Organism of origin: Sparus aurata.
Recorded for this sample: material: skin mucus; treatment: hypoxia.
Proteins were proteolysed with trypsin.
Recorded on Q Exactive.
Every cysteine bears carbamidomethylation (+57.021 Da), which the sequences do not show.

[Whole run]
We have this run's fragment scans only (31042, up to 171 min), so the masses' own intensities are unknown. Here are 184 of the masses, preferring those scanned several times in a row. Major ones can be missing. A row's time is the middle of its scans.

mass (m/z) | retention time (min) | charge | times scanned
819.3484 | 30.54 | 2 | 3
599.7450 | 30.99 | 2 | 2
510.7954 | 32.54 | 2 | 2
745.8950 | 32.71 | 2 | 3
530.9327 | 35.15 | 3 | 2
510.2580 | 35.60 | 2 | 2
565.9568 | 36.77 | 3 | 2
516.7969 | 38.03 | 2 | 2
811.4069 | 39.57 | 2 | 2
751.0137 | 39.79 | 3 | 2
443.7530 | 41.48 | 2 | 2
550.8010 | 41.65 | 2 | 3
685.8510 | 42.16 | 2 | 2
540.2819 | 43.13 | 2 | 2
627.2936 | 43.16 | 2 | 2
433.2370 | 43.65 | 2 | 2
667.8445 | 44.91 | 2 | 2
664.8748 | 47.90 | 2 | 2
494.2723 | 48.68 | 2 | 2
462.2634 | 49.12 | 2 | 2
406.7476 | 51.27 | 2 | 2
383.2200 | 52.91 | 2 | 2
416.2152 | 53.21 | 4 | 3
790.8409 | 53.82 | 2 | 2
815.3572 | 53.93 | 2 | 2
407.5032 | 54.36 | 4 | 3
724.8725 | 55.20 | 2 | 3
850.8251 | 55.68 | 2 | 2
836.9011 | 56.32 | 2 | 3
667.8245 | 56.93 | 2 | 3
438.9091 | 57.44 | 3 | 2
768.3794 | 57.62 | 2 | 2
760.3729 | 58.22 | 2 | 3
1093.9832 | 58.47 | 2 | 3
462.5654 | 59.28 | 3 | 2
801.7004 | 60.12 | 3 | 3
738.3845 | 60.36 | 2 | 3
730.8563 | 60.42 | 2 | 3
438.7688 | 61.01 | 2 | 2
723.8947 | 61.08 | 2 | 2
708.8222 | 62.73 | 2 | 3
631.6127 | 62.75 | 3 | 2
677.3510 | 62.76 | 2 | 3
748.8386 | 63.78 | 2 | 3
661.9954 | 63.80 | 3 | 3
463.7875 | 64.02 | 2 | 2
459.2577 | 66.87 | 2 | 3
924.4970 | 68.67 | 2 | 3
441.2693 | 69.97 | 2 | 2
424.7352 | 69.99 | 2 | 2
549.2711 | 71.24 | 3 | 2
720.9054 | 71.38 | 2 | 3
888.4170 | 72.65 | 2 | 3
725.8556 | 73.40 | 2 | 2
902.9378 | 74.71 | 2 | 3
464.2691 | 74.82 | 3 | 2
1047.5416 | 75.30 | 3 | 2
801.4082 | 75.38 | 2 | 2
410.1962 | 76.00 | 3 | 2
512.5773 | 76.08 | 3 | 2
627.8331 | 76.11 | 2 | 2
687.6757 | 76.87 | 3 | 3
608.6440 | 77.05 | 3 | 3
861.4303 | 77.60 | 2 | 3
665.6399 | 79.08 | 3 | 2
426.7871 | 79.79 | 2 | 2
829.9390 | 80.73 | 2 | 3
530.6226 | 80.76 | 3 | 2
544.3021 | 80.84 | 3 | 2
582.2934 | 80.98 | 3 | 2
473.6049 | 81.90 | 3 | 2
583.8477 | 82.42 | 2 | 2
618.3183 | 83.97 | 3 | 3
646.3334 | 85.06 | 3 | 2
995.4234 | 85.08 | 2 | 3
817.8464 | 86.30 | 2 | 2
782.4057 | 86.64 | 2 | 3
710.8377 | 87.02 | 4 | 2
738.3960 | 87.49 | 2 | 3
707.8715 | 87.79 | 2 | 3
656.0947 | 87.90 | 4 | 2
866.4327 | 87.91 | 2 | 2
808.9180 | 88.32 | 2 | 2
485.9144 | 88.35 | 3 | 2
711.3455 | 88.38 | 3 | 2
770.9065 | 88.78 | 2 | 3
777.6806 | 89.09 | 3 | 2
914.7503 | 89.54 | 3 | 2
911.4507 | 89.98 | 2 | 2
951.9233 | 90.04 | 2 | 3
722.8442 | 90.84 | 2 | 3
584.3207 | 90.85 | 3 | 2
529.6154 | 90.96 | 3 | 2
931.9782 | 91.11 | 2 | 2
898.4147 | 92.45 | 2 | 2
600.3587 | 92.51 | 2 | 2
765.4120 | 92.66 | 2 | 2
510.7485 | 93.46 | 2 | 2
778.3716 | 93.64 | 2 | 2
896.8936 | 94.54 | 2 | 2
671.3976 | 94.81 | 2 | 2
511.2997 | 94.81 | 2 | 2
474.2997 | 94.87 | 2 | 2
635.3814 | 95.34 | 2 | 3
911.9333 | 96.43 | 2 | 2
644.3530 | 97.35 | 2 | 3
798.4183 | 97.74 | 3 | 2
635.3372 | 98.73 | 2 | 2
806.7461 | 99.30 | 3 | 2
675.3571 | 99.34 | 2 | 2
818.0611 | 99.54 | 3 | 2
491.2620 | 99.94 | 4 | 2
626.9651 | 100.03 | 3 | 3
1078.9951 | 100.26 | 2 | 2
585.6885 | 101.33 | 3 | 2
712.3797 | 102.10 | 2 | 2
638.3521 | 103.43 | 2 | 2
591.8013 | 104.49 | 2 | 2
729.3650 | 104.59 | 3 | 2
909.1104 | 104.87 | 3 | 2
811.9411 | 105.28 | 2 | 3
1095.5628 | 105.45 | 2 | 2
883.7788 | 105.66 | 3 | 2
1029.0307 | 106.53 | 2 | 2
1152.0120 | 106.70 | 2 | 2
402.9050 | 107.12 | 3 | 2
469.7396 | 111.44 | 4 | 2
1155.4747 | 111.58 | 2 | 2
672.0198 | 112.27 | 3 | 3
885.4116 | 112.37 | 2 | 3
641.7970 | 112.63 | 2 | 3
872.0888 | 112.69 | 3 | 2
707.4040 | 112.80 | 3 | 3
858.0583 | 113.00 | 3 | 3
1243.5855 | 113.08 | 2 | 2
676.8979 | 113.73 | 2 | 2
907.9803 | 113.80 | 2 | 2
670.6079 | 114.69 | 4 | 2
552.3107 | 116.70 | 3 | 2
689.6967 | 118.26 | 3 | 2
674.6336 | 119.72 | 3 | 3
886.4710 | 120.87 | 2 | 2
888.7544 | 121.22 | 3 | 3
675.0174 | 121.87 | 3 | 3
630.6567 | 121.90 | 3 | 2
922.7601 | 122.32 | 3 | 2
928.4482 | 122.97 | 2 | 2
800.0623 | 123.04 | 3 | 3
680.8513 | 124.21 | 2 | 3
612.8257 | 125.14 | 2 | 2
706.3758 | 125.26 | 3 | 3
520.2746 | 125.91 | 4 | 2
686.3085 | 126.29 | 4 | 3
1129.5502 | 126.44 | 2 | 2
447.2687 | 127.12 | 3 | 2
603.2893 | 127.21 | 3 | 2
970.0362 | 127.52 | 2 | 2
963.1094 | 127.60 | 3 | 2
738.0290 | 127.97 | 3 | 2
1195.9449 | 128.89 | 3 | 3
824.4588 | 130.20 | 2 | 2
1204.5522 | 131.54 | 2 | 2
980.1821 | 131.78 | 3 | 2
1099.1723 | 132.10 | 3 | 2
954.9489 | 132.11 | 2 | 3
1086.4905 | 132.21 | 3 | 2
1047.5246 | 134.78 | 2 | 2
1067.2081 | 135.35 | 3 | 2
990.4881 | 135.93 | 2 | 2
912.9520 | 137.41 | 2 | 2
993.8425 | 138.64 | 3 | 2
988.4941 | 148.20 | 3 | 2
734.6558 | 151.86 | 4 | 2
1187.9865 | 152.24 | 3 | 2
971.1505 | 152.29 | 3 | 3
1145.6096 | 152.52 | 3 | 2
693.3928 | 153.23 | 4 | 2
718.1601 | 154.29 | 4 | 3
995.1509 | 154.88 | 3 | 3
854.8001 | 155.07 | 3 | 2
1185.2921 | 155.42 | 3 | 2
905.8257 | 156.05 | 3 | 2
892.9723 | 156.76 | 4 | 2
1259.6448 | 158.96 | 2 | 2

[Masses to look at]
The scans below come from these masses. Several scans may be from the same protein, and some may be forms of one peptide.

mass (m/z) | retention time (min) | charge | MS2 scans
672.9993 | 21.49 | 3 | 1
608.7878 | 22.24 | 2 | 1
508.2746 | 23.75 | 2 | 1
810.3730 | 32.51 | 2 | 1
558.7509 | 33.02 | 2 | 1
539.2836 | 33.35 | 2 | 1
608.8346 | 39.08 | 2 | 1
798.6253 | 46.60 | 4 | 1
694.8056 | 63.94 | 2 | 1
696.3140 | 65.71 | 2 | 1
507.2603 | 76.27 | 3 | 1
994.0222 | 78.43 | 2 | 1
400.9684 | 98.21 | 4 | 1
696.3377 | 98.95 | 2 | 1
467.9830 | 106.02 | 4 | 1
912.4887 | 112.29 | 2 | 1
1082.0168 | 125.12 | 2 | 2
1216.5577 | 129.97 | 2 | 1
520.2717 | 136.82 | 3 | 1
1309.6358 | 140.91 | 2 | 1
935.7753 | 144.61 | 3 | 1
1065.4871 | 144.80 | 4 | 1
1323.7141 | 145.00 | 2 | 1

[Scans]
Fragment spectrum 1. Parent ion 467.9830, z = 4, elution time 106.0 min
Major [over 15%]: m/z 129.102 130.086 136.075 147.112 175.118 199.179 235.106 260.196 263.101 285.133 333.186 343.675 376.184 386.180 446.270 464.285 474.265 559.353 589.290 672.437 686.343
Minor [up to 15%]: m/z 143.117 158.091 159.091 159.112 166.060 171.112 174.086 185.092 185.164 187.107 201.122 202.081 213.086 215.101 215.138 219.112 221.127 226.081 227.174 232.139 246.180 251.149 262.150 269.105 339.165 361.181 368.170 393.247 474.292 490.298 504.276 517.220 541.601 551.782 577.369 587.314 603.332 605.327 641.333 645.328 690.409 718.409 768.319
Proposed peptide: TFHMYSKEELEDVIK - 90%
Fragment annotation:
ion	m/z
y1	147.112
y1-H2O	129.102
immonium Y	136.075
y1-NH3	130.086
y2	260.196
b3	386.180
a2	221.127
y4	474.292
y5	603.332
b3-H2O	368.170
b4	517.220
Likely interfering peptide: KIEFSLPDLEGR (3+), giving y1 175.118, y2 232.139, y3 361.181, y4 474.265, y5 589.290, b5 605.327, y6 686.343, b6 718.409

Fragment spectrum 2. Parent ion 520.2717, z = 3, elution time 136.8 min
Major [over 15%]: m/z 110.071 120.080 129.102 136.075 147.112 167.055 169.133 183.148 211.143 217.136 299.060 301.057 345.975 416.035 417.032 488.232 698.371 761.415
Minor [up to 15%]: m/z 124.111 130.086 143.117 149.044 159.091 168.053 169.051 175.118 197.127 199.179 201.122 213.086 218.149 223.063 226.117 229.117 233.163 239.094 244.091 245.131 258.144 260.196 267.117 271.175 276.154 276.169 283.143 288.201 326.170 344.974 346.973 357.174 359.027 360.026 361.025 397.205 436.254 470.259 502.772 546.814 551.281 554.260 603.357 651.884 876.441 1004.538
Proposed peptide: LMYFKDPLDAFAK - 99%
Fragment annotation:
ion	m/z
y1-H2O	129.102
immonium Y	136.075
immonium F	120.080
a2	217.136
y7	761.415
y1	147.112
y8	876.441
y1-NH3	130.086
y2	218.149
b2	245.131
y5	551.281
internal YFKD	554.260
y2-NH3	201.122
internal DPL	326.170
internal PLDA	397.205
y9(2+)	502.772
y4	436.254
y9	1004.538

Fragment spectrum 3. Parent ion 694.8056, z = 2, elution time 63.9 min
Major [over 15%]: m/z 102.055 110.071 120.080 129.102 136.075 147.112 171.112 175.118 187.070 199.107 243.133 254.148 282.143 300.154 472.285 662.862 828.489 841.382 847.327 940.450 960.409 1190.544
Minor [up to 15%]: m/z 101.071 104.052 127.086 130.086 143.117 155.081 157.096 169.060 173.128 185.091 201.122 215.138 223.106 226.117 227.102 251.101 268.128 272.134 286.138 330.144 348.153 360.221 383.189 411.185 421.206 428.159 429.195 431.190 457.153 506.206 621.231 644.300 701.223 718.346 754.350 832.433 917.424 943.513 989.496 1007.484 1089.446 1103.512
Proposed peptide: EGLELPEDDEDK - 75% / EGLELPEDDDEK - 25%
Another sequence also explains some of the peaks.
Fragment annotation for the first candidate:
ion	m/z
y7	847.327
y1-H2O	129.102
y1	147.112
a1	102.055
b2	187.070
y8	960.409
b3-H2O	282.143
b3	300.154
b4-H2O	411.185
y1-NH3	130.086
b4	429.195
y4	506.206
internal PEDDED	701.223
y9	1089.446
y5	621.231
internal PEDD	457.153
b2-H2O	169.060
Likely interfering peptide: TPSYVSCSFGGVK (2+), giving b2 199.107, b3 286.138, y4 360.221, y7 754.350, y8 841.382, y9 940.450, y10 1103.512, y11 1190.544

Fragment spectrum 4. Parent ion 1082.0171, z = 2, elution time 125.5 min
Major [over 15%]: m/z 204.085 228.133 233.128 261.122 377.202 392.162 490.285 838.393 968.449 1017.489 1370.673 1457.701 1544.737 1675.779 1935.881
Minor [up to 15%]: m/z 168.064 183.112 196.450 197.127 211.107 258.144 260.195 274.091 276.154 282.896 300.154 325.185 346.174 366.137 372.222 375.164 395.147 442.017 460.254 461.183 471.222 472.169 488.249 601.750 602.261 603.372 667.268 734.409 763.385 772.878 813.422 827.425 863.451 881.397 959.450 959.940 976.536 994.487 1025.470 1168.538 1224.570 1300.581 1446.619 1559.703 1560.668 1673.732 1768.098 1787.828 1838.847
Proposed peptide: not identified

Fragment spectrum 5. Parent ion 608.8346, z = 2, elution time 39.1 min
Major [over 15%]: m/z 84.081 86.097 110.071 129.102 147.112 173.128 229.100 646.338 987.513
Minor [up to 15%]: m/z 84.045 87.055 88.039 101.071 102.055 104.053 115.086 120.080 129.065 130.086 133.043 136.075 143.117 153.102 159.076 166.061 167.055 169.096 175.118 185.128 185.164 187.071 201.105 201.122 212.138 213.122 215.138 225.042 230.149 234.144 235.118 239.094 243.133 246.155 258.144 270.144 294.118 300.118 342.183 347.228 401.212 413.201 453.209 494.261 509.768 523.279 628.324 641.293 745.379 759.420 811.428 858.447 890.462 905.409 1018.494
Proposed peptide: TKPMLPSDLSK - 99%
Fragment annotation:
ion	m/z
y1-H2O	129.102
immonium L/I	86.097
immonium K-NH3	84.081
y6	646.338
y9	987.513
y1	147.112
b2	230.149
y9(2+)	494.261
y7	759.420
y1-NH3	130.086
internal PML	342.183
b2-H2O	212.138
y8	890.462
b2-NH3	213.122
immonium M	104.053
y3	347.228
internal PSD	300.118
internal LPSD	413.201
internal PMLPSD	641.293
y2	234.144
y6-H2O	628.324
immonium D	88.039
Likely interfering peptide: TVLCGSVTPER (2+), giving y1 175.118, b2 201.122, y3 401.212, y7 745.379, y8 905.409, y9 1018.494

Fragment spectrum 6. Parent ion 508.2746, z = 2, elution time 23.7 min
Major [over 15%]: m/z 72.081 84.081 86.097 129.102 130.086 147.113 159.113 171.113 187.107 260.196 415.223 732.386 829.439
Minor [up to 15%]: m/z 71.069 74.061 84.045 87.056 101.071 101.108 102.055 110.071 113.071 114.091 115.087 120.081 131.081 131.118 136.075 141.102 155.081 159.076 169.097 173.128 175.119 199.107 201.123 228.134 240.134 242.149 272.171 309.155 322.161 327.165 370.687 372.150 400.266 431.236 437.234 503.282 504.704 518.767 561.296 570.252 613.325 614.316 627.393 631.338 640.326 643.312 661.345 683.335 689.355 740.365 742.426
Proposed peptide: SVPTQNELK - 99%
Fragment annotation:
ion	m/z
a2	159.113
immonium L/I	86.097
y7(2+)	415.223
y1-H2O	129.102
immonium K-NH3	84.081
immonium V	72.081
y1	147.113
internal PT-CO	171.113
y6	732.386
y7	829.439
b2	187.107
y1-NH3	130.086
y2	260.196
internal PT	199.107
immonium E-H2O	84.045
internal PTQNE	570.252
immonium N	87.056
y5	631.338
immonium T	74.061
immonium E	102.055
b2-H2O	169.097
immonium Q	101.071
y5-H2O	613.325
y4	503.282
y5-NH3	614.316
internal PTQ-H2O	309.155
internal PTQNEL	683.335
internal PTQ	327.165
internal QNE	372.150
immonium K	101.108

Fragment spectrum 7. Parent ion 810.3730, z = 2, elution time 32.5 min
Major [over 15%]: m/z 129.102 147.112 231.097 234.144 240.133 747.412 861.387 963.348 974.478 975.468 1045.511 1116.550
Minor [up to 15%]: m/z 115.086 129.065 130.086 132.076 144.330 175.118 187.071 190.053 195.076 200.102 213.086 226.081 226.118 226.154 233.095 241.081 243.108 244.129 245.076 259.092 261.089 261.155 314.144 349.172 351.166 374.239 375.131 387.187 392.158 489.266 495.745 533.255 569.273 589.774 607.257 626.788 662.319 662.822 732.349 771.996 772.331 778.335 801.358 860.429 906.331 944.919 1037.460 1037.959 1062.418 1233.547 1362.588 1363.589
Proposed peptide: EKEEEDEELDLNK - 90%
Fragment annotation:
ion	m/z
y1-H2O	129.102
y1	147.112
b2-H2O	240.133
y8	975.468
p-H2O(2+)	801.358
y1-NH3	130.086
b3	387.187
y2	261.155
y3	374.239
y2-NH3	244.129
y11 13C	1363.589
y10	1233.547
y4	489.266
y7	860.429
y11	1362.588
Likely interfering peptide: MENQAALEAQEQEK (2+), giving b2 261.089, b3 375.131, y4 533.255, y6 732.349, y7 861.387, y8 974.478, y9 1045.511, y10 1116.550

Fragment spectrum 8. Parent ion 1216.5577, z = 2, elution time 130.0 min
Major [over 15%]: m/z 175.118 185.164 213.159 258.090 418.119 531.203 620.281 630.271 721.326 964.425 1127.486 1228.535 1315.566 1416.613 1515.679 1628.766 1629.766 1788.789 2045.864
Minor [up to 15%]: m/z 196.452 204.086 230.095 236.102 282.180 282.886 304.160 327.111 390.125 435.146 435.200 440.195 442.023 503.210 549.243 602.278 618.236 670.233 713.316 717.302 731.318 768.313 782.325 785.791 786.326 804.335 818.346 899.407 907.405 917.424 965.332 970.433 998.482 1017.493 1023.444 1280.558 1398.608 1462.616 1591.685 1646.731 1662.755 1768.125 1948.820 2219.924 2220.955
Proposed peptide: LVSSPCCIVTSTYGWTANMER - 99%
Fragment annotation:
ion	m/z
y12	1416.613
y13	1515.679
y11	1315.566
y8	964.425
y10	1228.535
internal PCC	418.119
y6	721.326
y9	1127.486
internal PCCI	531.203
internal PCCIV	630.271
y1	175.118
y17	2045.864
y14 13C	1629.766
b2	213.159
y5	620.281
a2	185.164
internal PC	258.090
y14	1628.766
y15	1788.789
y17(2+)	1023.444
y7	907.405
y4	549.243
internal PC-CO	230.095
y16	1948.820
y2	304.160
internal PCCIVT	731.318
b7	804.335
b8	917.424
y3	435.200
b7-H2O	786.326
y19	2219.924
b3-H2O	282.180
b9-H2O	998.482
y12-H2O	1398.608
b8-H2O	899.407

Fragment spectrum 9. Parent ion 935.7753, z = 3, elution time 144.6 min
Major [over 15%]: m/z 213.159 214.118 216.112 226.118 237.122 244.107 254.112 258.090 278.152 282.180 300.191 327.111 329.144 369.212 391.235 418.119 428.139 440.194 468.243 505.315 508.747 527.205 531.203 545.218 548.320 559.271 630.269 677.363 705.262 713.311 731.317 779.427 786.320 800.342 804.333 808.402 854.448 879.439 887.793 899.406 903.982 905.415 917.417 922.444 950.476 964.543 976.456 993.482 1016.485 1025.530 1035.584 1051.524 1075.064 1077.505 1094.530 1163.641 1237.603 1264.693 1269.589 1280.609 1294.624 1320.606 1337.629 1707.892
Against scan 8, this peptide measures about 373.20 Da heavier. The peaks in common include scan 8's b2, b7 and b8. Moved by the same mass: scan 8's y1 to 548.320 (y4 here), y2 to 677.363 (y5 here), y3 to 808.402 (y6 here), y4 to 922.444 (y7 here), y5 to 993.482 (y8 here).
Proposed peptide: LVSSPCCIVTSTYGWTANMER[Deamidated]IMK - 90%
Fragment annotation:
ion	m/z
y9	1094.530
y8	993.482
b2	213.159
y7	922.444
internal PCCIV	630.269
y2	278.152
y11	1337.629
internal PCCI	531.203
y3	391.235
b8	917.417
b9	1016.485
internal GW	244.107
internal PCC	418.119
y9-NH3	1077.505
b7	804.333
internal PC	258.090
y5	677.363
y11-NH3	1320.606
internal PCCIVT	731.317
y4	548.320
y6	808.402
y8-NH3	976.456
y10	1280.609
y7-NH3	905.415
b7-H2O	786.320
internal GW-CO	216.112
b8-H2O	899.406
b4-H2O	369.212
b3	300.191
b3-H2O	282.180

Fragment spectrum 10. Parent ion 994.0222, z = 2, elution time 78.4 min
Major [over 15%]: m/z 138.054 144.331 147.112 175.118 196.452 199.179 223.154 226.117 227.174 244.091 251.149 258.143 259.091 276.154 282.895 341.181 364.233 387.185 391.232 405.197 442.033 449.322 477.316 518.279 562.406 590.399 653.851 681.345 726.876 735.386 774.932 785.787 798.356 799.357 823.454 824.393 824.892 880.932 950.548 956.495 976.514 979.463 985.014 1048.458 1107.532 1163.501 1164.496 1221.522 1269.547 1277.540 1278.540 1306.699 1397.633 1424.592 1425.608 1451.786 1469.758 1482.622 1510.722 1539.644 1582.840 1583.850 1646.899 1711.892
Proposed peptide: IILHLKDDQTEYIEEK - 99%
Fragment annotation:
ion	m/z
internal LH	251.149
b4	477.316
y3-H2O	387.185
y11	1397.633
y12	1510.722
y2	276.154
b2	227.174
b5	590.399
a4	449.322
a2	199.179
y4	518.279
y14(2+)	880.932
internal ILH	364.233
y3	405.197
y10	1269.547
internal LH-CO	223.154
y2-H2O	258.143
y13(2+)	824.393
b12(2+)	735.386
y1	147.112
y5	681.345
b13 13C	1583.850
b12	1469.758
b11	1306.699
b13	1582.840
b14	1711.892
internal DQ	244.091
a5	562.406
b11(2+)	653.851
p-H2O(2+)	985.014
b12-NH3(2+)	726.876
internal EE	259.091

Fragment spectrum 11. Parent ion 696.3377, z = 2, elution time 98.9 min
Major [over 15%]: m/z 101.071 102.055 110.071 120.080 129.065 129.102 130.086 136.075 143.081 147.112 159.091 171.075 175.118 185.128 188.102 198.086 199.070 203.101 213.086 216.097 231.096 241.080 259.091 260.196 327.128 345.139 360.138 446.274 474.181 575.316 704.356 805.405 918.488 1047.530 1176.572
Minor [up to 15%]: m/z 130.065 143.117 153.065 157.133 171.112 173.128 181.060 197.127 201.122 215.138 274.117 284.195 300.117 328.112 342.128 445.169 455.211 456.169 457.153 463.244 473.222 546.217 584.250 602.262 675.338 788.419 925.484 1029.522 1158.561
Proposed peptide: NTEELTEEWLK - 99%
Fragment annotation:
ion	m/z
b2	216.097
a2	188.102
y6	805.405
y7	918.488
y1	147.112
y1-H2O	129.102
y8	1047.530
immonium E	102.055
y9	1176.572
y3	446.274
y1-NH3	130.086
b2-H2O	198.086
internal TE	231.096
internal TEE	360.138
y2	260.196
y5	704.356
immonium W	159.091
b3-H2O	327.128
y4	575.316
internal EE	259.091
b2-NH3	199.070
internal EE-H2O	241.080
internal TE-CO	203.101
internal TE-H2O	213.086
b3	345.139
b4	474.181
b4-NH3	457.153
internal TEEL	473.222
internal LT	215.138
y9-H2O	1158.561
b3-NH3	328.112
b4-H2O	456.169
y8-H2O	1029.522
internal LT-H2O	197.127
internal TEEW	546.217
internal TEE-H2O	342.128
internal EEW	445.169

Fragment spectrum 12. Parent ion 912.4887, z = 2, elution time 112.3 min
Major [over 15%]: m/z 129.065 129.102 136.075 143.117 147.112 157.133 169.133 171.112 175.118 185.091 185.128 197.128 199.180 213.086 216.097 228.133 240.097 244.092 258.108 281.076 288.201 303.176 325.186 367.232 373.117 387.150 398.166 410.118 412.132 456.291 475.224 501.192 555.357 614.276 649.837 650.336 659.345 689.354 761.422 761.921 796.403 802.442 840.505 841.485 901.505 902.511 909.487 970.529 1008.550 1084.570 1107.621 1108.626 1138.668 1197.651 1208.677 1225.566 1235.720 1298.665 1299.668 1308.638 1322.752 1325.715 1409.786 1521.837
Proposed peptide: ASQQSSPQAVWVVPALR - 98%
Fragment annotation:
ion	m/z
y11	1235.720
y4	456.291
y1	175.118
y2	288.201
y7	840.505
y13	1409.786
y5	555.357
y12	1322.752
b4-NH3	398.166
internal VVPA	367.232
y10	1138.668
Likely interfering peptide: VAMPVQLNEPLNTLQR (2+), giving b2 171.112, y2 303.176, y7 841.485, y8 970.529, y9 1084.570, y10 1197.651, y11 1325.715, y13 1521.837

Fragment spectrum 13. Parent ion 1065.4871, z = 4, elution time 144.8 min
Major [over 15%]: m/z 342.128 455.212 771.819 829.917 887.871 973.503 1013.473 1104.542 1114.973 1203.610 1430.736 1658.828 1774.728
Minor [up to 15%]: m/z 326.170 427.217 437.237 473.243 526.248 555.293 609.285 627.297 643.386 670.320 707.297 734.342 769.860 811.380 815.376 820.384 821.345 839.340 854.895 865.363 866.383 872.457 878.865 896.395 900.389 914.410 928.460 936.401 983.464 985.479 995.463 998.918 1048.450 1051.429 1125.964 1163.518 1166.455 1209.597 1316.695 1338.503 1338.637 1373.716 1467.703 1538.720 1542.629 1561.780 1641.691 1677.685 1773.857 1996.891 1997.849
Proposed peptide: LGLGIDDDDVPVEEATSTSVP[Oxidation]DEIPPLEGDDDASRMEEVD with an M+1 precursor - 85%
Fragment annotation:
ion	m/z
y16(2+)	887.871
b10	1013.473
internal PVEE	455.212
y16	1774.728
internal PVE	326.170
b12	1209.597
y15	1677.685
internal PPLEGD	609.285
y12	1338.503
b10-H2O	995.463
internal EIPP	437.237
b13	1338.637
y15(2+)	839.340
a10	985.479
y8	936.401
internal PVEEA	526.248
y16-H2O(2+)	878.865
b9	914.410
y21-H2O(2+)	1163.518
b15	1538.720
y9	1051.429
y10	1166.455
internal PVEEAT	627.297
y7	865.363
b9-H2O	896.395

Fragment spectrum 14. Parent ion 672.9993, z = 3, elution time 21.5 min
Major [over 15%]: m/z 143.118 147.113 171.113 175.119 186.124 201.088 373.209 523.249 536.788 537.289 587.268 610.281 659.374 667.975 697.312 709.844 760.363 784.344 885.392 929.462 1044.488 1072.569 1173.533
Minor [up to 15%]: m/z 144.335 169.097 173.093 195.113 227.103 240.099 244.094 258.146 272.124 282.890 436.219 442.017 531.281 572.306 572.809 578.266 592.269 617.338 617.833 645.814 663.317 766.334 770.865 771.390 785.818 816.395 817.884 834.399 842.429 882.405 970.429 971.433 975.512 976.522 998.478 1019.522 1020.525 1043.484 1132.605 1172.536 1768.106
Proposed peptide: GKPPPPPSSSSITSSSSSSSR - 99%
Fragment annotation:
ion	m/z
y9	885.392
y8	784.344
y7	697.312
y6	610.281
b2	186.124
y5	523.249
y1	175.119
b11 13C	1020.525
y12-NH3(2+)	578.266
y8-H2O	766.334
y16(2+)	770.865
b2-NH3	169.097
b11	1019.522
y4	436.219
y12	1172.536
b12	1132.605
y10	998.478
internal PP	195.113
internal PSS	272.124
y6-H2O	592.269

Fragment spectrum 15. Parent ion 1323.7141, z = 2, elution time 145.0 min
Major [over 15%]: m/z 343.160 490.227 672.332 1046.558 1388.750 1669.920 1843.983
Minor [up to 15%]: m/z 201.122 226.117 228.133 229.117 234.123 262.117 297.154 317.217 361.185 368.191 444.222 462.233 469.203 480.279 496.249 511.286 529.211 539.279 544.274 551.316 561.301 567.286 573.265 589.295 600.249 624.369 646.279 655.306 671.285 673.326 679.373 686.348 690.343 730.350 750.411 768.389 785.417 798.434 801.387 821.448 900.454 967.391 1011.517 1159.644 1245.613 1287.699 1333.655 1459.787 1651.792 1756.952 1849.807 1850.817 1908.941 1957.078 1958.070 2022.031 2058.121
Proposed peptide: DLNFVTISSPLATQIPQAAGAAYAVK - 99%
Fragment annotation:
ion	m/z
y11	1046.558
y17	1669.920
b3	343.160
b4	490.227
y19	1843.983
b6-H2O	672.332
y14	1388.750
y7	679.373
b5	589.295
a4	462.233
y18	1756.952
y12	1159.644
b7-H2O	785.417
y8	750.411
b6	690.343
internal PLATQI	624.369
a2	201.122
y21	2058.121
y15	1459.787
b2	229.117
y9	821.448
internal PQ	226.117
y5	551.316
internal NF	262.117
y4	480.279
internal NF-CO	234.123
y13	1287.699
y20 13C	1958.070
y3	317.217
a5	561.301
internal PLATQ	511.286
internal PQAA	368.191
internal NFV	361.185
internal PQA	297.154
internal PQAAGA	496.249
y20	1957.078
internal LN	228.133

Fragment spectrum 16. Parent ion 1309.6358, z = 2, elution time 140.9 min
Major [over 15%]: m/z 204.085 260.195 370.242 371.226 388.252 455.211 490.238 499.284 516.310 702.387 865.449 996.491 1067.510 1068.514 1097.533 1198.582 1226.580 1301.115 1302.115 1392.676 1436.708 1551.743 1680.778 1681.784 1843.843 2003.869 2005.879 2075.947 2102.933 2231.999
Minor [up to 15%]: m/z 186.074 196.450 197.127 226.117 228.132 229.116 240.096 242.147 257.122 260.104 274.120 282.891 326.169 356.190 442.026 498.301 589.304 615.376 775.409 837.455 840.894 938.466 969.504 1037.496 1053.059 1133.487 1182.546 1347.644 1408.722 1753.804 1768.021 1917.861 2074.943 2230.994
Proposed peptide: RGFEVLYMTEPIDEYCVQQLK - 99%
Fragment annotation:
ion	m/z
b10	1226.580
b13	1551.743
b7	865.449
y11	1392.676
b8	996.491
b14 13C	1681.784
p-NH3(2+)	1301.115
b6	702.387
y8 13C	1068.514
y4	516.310
a17 13C	2075.947
b9	1097.533
b4	490.238
b18 13C	2231.999
y3	388.252
b12	1436.708
b15	1843.843
a10	1198.582
y8	1067.510
internal EPID	455.211
b17	2102.933
y3-NH3	371.226
b14	1680.778
y2	260.195
y4-NH3	499.284
y3-H2O	370.242
b16	2003.869
y4-H2O	498.301
a17	2074.943
internal QQ	257.122
y9	1182.546
internal PID	326.169
internal QL	242.147
y6	775.409
internal EV	229.116
internal VQQ	356.190
y5	615.376
internal CV	260.104
internal VQ	228.132
b18	2230.994
y14	1753.804
b5	589.304
y7	938.466
a7	837.455
a12	1408.722
b14(2+)	840.894

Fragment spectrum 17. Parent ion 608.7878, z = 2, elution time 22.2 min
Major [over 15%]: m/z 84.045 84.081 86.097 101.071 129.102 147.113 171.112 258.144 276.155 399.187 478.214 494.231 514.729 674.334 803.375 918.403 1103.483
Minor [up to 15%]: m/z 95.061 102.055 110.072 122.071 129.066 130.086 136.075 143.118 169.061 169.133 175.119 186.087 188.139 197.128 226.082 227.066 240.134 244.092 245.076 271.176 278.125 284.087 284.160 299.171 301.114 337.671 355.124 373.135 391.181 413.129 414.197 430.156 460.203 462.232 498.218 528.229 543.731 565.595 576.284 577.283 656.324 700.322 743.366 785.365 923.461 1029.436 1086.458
Proposed peptide: LGQDEPVSDEK - 99%
Fragment annotation:
ion	m/z
immonium L/I	86.097
y6	674.334
immonium Q	101.071
y4	478.214
y8	918.403
y1-H2O	129.102
y2	276.155
y10	1103.483
immonium E-H2O	84.045
y2-H2O	258.144
y9-H2O(2+)	514.729
b2	171.112
y1	147.113
y7	803.375
immonium K-NH3	84.081
internal PVSD	399.187
internal GQ	186.087
y7-H2O	785.365
b3	299.171
internal GQD	301.114
y3	391.181
y6(2+)	337.671
y5	577.283
immonium E	102.055
internal QD	244.092
b4	414.197
internal PVSDE	528.229
internal PV-CO	169.133
internal DE-H2O	227.066
y1-NH3	130.086
internal DE	245.076
a2	143.118
y10-NH3	1086.458
internal PV	197.128
y9-NH3	1029.436
internal QDE	373.135
internal GQDE	430.156
a3	271.176
y6-H2O	656.324
y10-NH3(2+)	543.731
internal PVS	284.160
internal QDE-H2O	355.124
y4-H2O	460.203

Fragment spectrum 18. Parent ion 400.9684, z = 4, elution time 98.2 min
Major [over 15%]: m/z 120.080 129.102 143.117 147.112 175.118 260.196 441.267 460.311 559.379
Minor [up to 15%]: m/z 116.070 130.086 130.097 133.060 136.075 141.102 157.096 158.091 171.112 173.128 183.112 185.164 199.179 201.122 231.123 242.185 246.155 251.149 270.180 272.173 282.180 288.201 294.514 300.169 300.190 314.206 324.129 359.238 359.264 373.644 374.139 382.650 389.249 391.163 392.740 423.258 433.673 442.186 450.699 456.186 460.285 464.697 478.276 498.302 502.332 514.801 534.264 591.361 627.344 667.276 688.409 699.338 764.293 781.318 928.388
Proposed peptide: none found

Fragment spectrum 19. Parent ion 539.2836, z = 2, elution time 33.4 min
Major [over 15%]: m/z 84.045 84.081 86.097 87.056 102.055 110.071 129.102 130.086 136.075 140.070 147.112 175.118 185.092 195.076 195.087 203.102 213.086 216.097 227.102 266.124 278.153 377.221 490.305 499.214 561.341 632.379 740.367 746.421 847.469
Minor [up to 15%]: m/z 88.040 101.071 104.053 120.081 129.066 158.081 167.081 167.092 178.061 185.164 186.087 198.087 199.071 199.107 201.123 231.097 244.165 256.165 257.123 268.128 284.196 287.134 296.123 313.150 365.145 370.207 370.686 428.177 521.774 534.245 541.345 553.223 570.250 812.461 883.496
Proposed peptide: ETTNAAIVMK - 99%
Fragment annotation:
ion	m/z
immonium L/I	86.097
y1	147.112
y1-H2O	129.102
y2	278.153
immonium K-NH3	84.081
y3	377.221
a1	102.055
y1-NH3	130.086
immonium E-H2O	84.045
y5	561.341
a2	203.102
y6	632.379
b5-H2O	499.214
b2-H2O	213.086
y4	490.305
internal TN	216.097
y8	847.469
y7	746.421
immonium N	87.056
immonium M	104.053
b2	231.097
internal AIV	284.196
b4-H2O	428.177
internal NAAI	370.207
internal NAA	257.123
internal TNA	287.134
internal AAI	256.165
b6-H2O	570.250
internal NA	186.087
internal TN-H2O	198.087

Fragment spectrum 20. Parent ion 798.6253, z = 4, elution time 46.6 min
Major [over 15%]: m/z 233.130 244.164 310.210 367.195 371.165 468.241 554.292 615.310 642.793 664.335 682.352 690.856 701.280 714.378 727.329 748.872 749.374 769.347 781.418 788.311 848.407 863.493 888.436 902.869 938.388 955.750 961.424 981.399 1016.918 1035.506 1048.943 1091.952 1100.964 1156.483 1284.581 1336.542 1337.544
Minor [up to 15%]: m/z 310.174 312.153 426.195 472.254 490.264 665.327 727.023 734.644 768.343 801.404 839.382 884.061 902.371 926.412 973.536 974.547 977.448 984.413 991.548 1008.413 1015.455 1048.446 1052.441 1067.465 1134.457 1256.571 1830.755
Proposed peptide: LPVPDVNKQPAASAGDRPEDSASTSGSADHQS - 90%
Fragment annotation:
ion	m/z
y23(2+)	1100.964
y29(3+)	961.424
b3	310.210
y21(2+)	1016.918
b8	863.493
internal PDVNKQ	682.352
y20(2+)	981.399
internal PDVNK	554.292
y3	371.165
y23-H2O(2+)	1091.952
b15-H2O(2+)	714.378
y24-NH3(2+)	1156.483
y7	701.280
y8	788.311
y18(2+) 13C	902.869
y18(2+)	902.371
y22(2+)	1052.441
y12	1134.457
b9-H2O 13C	974.547
internal PDVN	426.195
b9-H2O	973.536
internal VPD	312.153
y21-NH3(2+)	1008.413
b9	991.548

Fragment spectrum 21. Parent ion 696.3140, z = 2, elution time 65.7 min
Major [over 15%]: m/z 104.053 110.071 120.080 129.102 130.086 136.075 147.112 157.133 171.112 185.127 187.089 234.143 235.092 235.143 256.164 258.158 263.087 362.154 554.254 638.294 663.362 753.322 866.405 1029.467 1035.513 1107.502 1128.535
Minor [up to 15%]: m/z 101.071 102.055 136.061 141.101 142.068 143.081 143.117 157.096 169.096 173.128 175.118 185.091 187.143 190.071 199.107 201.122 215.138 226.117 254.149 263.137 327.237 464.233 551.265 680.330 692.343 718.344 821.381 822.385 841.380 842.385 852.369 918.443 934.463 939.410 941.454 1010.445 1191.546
Proposed peptide: MMVYLDSSTESK with an M+1 precursor - 90%
Fragment annotation:
ion	m/z
b2	263.087
a2	235.092
y1-H2O	129.102
y9	1029.467
immonium Y	136.075
immonium M	104.053
y8	866.405
b6	753.322
b3	362.154
y1	147.112
y2	234.143
y10	1128.535
b5	638.294
y1-NH3	130.086
internal VY-CO	235.143
immonium E	102.055
internal VY	263.137
y4	464.233
y5	551.265

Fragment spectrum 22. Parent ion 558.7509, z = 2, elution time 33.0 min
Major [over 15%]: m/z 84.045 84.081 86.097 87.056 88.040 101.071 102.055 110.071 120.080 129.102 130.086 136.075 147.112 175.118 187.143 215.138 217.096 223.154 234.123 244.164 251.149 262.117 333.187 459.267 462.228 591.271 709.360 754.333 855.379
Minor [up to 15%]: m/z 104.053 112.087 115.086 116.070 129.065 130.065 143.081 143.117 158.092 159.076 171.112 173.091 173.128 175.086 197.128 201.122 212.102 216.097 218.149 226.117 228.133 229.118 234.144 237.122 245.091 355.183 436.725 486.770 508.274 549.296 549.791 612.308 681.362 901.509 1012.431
Proposed peptide: NFTYEEGTR - 99%
Fragment annotation:
ion	m/z
a2	234.123
immonium F	120.080
y7	855.379
immonium Y	136.075
y6	754.333
y1	175.118
y5	591.271
immonium E-H2O	84.045
b2	262.117
y4	462.228
immonium E	102.055
y3	333.187
a1	87.056
immonium R-NH3	112.087
b2-NH3	245.091
y1-NH3	158.092

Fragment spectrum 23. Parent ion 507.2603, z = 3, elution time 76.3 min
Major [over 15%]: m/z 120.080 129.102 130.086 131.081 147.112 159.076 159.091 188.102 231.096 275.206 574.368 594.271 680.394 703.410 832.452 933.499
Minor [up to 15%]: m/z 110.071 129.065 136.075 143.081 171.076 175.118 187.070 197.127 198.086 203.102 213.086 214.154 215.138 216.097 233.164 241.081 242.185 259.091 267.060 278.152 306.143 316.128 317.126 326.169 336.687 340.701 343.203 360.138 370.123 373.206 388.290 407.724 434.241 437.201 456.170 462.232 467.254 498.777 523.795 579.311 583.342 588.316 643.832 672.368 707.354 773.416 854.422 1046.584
Relative to scan 11, the neutral mass is about 128.10 Da heavier. Shared peaks include scan 11's b2 and y1. Shifted by that mass: that scan's y2 to 388.290 (y3 here), y3 to 574.368 (y4 here), y4 to 703.410 (y5 here), y5 to 832.452 (y6 here), y6 to 933.499 (y7 here).
Proposed peptide: NTEELTEEWLKK - 99%
Fragment annotation:
ion	m/z
y1-H2O	129.102
y1	147.112
y7	933.499
immonium W	159.091
y2	275.206
y1-NH3	130.086
y4	574.368
y6	832.452
a2	188.102
y5	703.410
y7(2+)	467.254
y3	388.290
y9-H2O(2+)	579.311
b2	216.097
internal TEE	360.138
y8(2+)	523.795
y10-H2O(2+)	643.832
y8	1046.584
y9(2+)	588.316
b4-H2O	456.170
y5-H2O(2+)	343.203
y6-H2O(2+)	407.724
b2-H2O	198.086
Likely interfering peptide: SAFLCGVMK (2+), giving b2 159.076, y2 278.152, b3 306.143, y4 434.241, y5 594.271, y6 707.354, y7 854.422

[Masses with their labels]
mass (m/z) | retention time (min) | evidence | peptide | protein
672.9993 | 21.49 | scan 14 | GKPPPPPSSSSITSSSSSSSR | WIPF2
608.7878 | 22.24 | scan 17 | LGQDEPVSDEK | Uncharacterized LOC115575854 (A0A671XHW8)
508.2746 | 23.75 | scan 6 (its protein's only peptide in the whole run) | SVPTQNELK | TRAPPC2L (rests on one peptide)
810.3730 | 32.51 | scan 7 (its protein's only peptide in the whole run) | EKEEEDEELDLNK | WAPL (rests on one peptide)
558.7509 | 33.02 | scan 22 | NFTYEEGTR | ArfGAP with dual PH domains 1 (A0A671U9X5)
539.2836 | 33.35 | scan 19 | ETTNAAIVMK | gmfg
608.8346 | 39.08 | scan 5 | TKPMLPSDLSK | GAN
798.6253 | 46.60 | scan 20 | LPVPDVNKQPAASAGDRPEDSASTSGSADHQS | FNTB
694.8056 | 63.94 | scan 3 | EGLELPEDDEDK (uncertain) | a variant or close relative of HSP90AB1, if the peptide is right
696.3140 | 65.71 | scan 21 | MMVYLDSSTESK with an M+1 precursor | -
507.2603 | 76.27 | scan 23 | NTEELTEEWLKK | gmfg
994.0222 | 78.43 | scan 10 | IILHLKDDQTEYIEEK | HSP90AB1
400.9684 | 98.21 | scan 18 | no label | -
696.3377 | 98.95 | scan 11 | NTEELTEEWLK | gmfg
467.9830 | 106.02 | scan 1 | TFHMYSKEELEDVIK | PSMA5
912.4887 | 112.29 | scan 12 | ASQQSSPQAVWVVPALR | usp24
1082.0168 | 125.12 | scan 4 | no label | -
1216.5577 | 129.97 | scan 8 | LVSSPCCIVTSTYGWTANMER | HSP90AB1
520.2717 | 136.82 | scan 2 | LMYFKDPLDAFAK | ArfGAP with dual PH domains 1 (A0A671U9X5)
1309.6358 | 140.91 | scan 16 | RGFEVLYMTEPIDEYCVQQLK | HSP90AB1
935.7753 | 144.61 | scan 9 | LVSSPCCIVTSTYGWTANMER[Deamidated]IMK | HSP90AB1
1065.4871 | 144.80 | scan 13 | LGLGIDDDDVPVEEATSTSVP[Oxidation]DEIPPLEGDDDASRMEEVD with an M+1 precursor | HSP90AB1
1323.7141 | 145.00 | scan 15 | DLNFVTISSPLATQIPQAAGAAYAVK | BCKDHA

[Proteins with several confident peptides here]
- Scans 2 and 22: 2 peptides of ArfGAP with dual PH domains 1 (zgc:92360, A0A671U9X5). These scans cover residues 131-139 and 289-301 of its 383 residues.
- Scans 8, 9, 10, 13 and 16: 5 peptides of Heat shock protein 90, alpha (cytosolic), class B member 1 (HSP90AB1, A0A671UEE4). These scans cover residues 233-248, 563-583, 641-664 and 743-782 of its 782 residues. Scan 3 may belong here too.
- Scans 11, 19 and 23: 3 peptides of Glia maturation factor (gmfg, A0A671UPP9). These scans cover residues 14-23 and 111-122 of its 128 residues.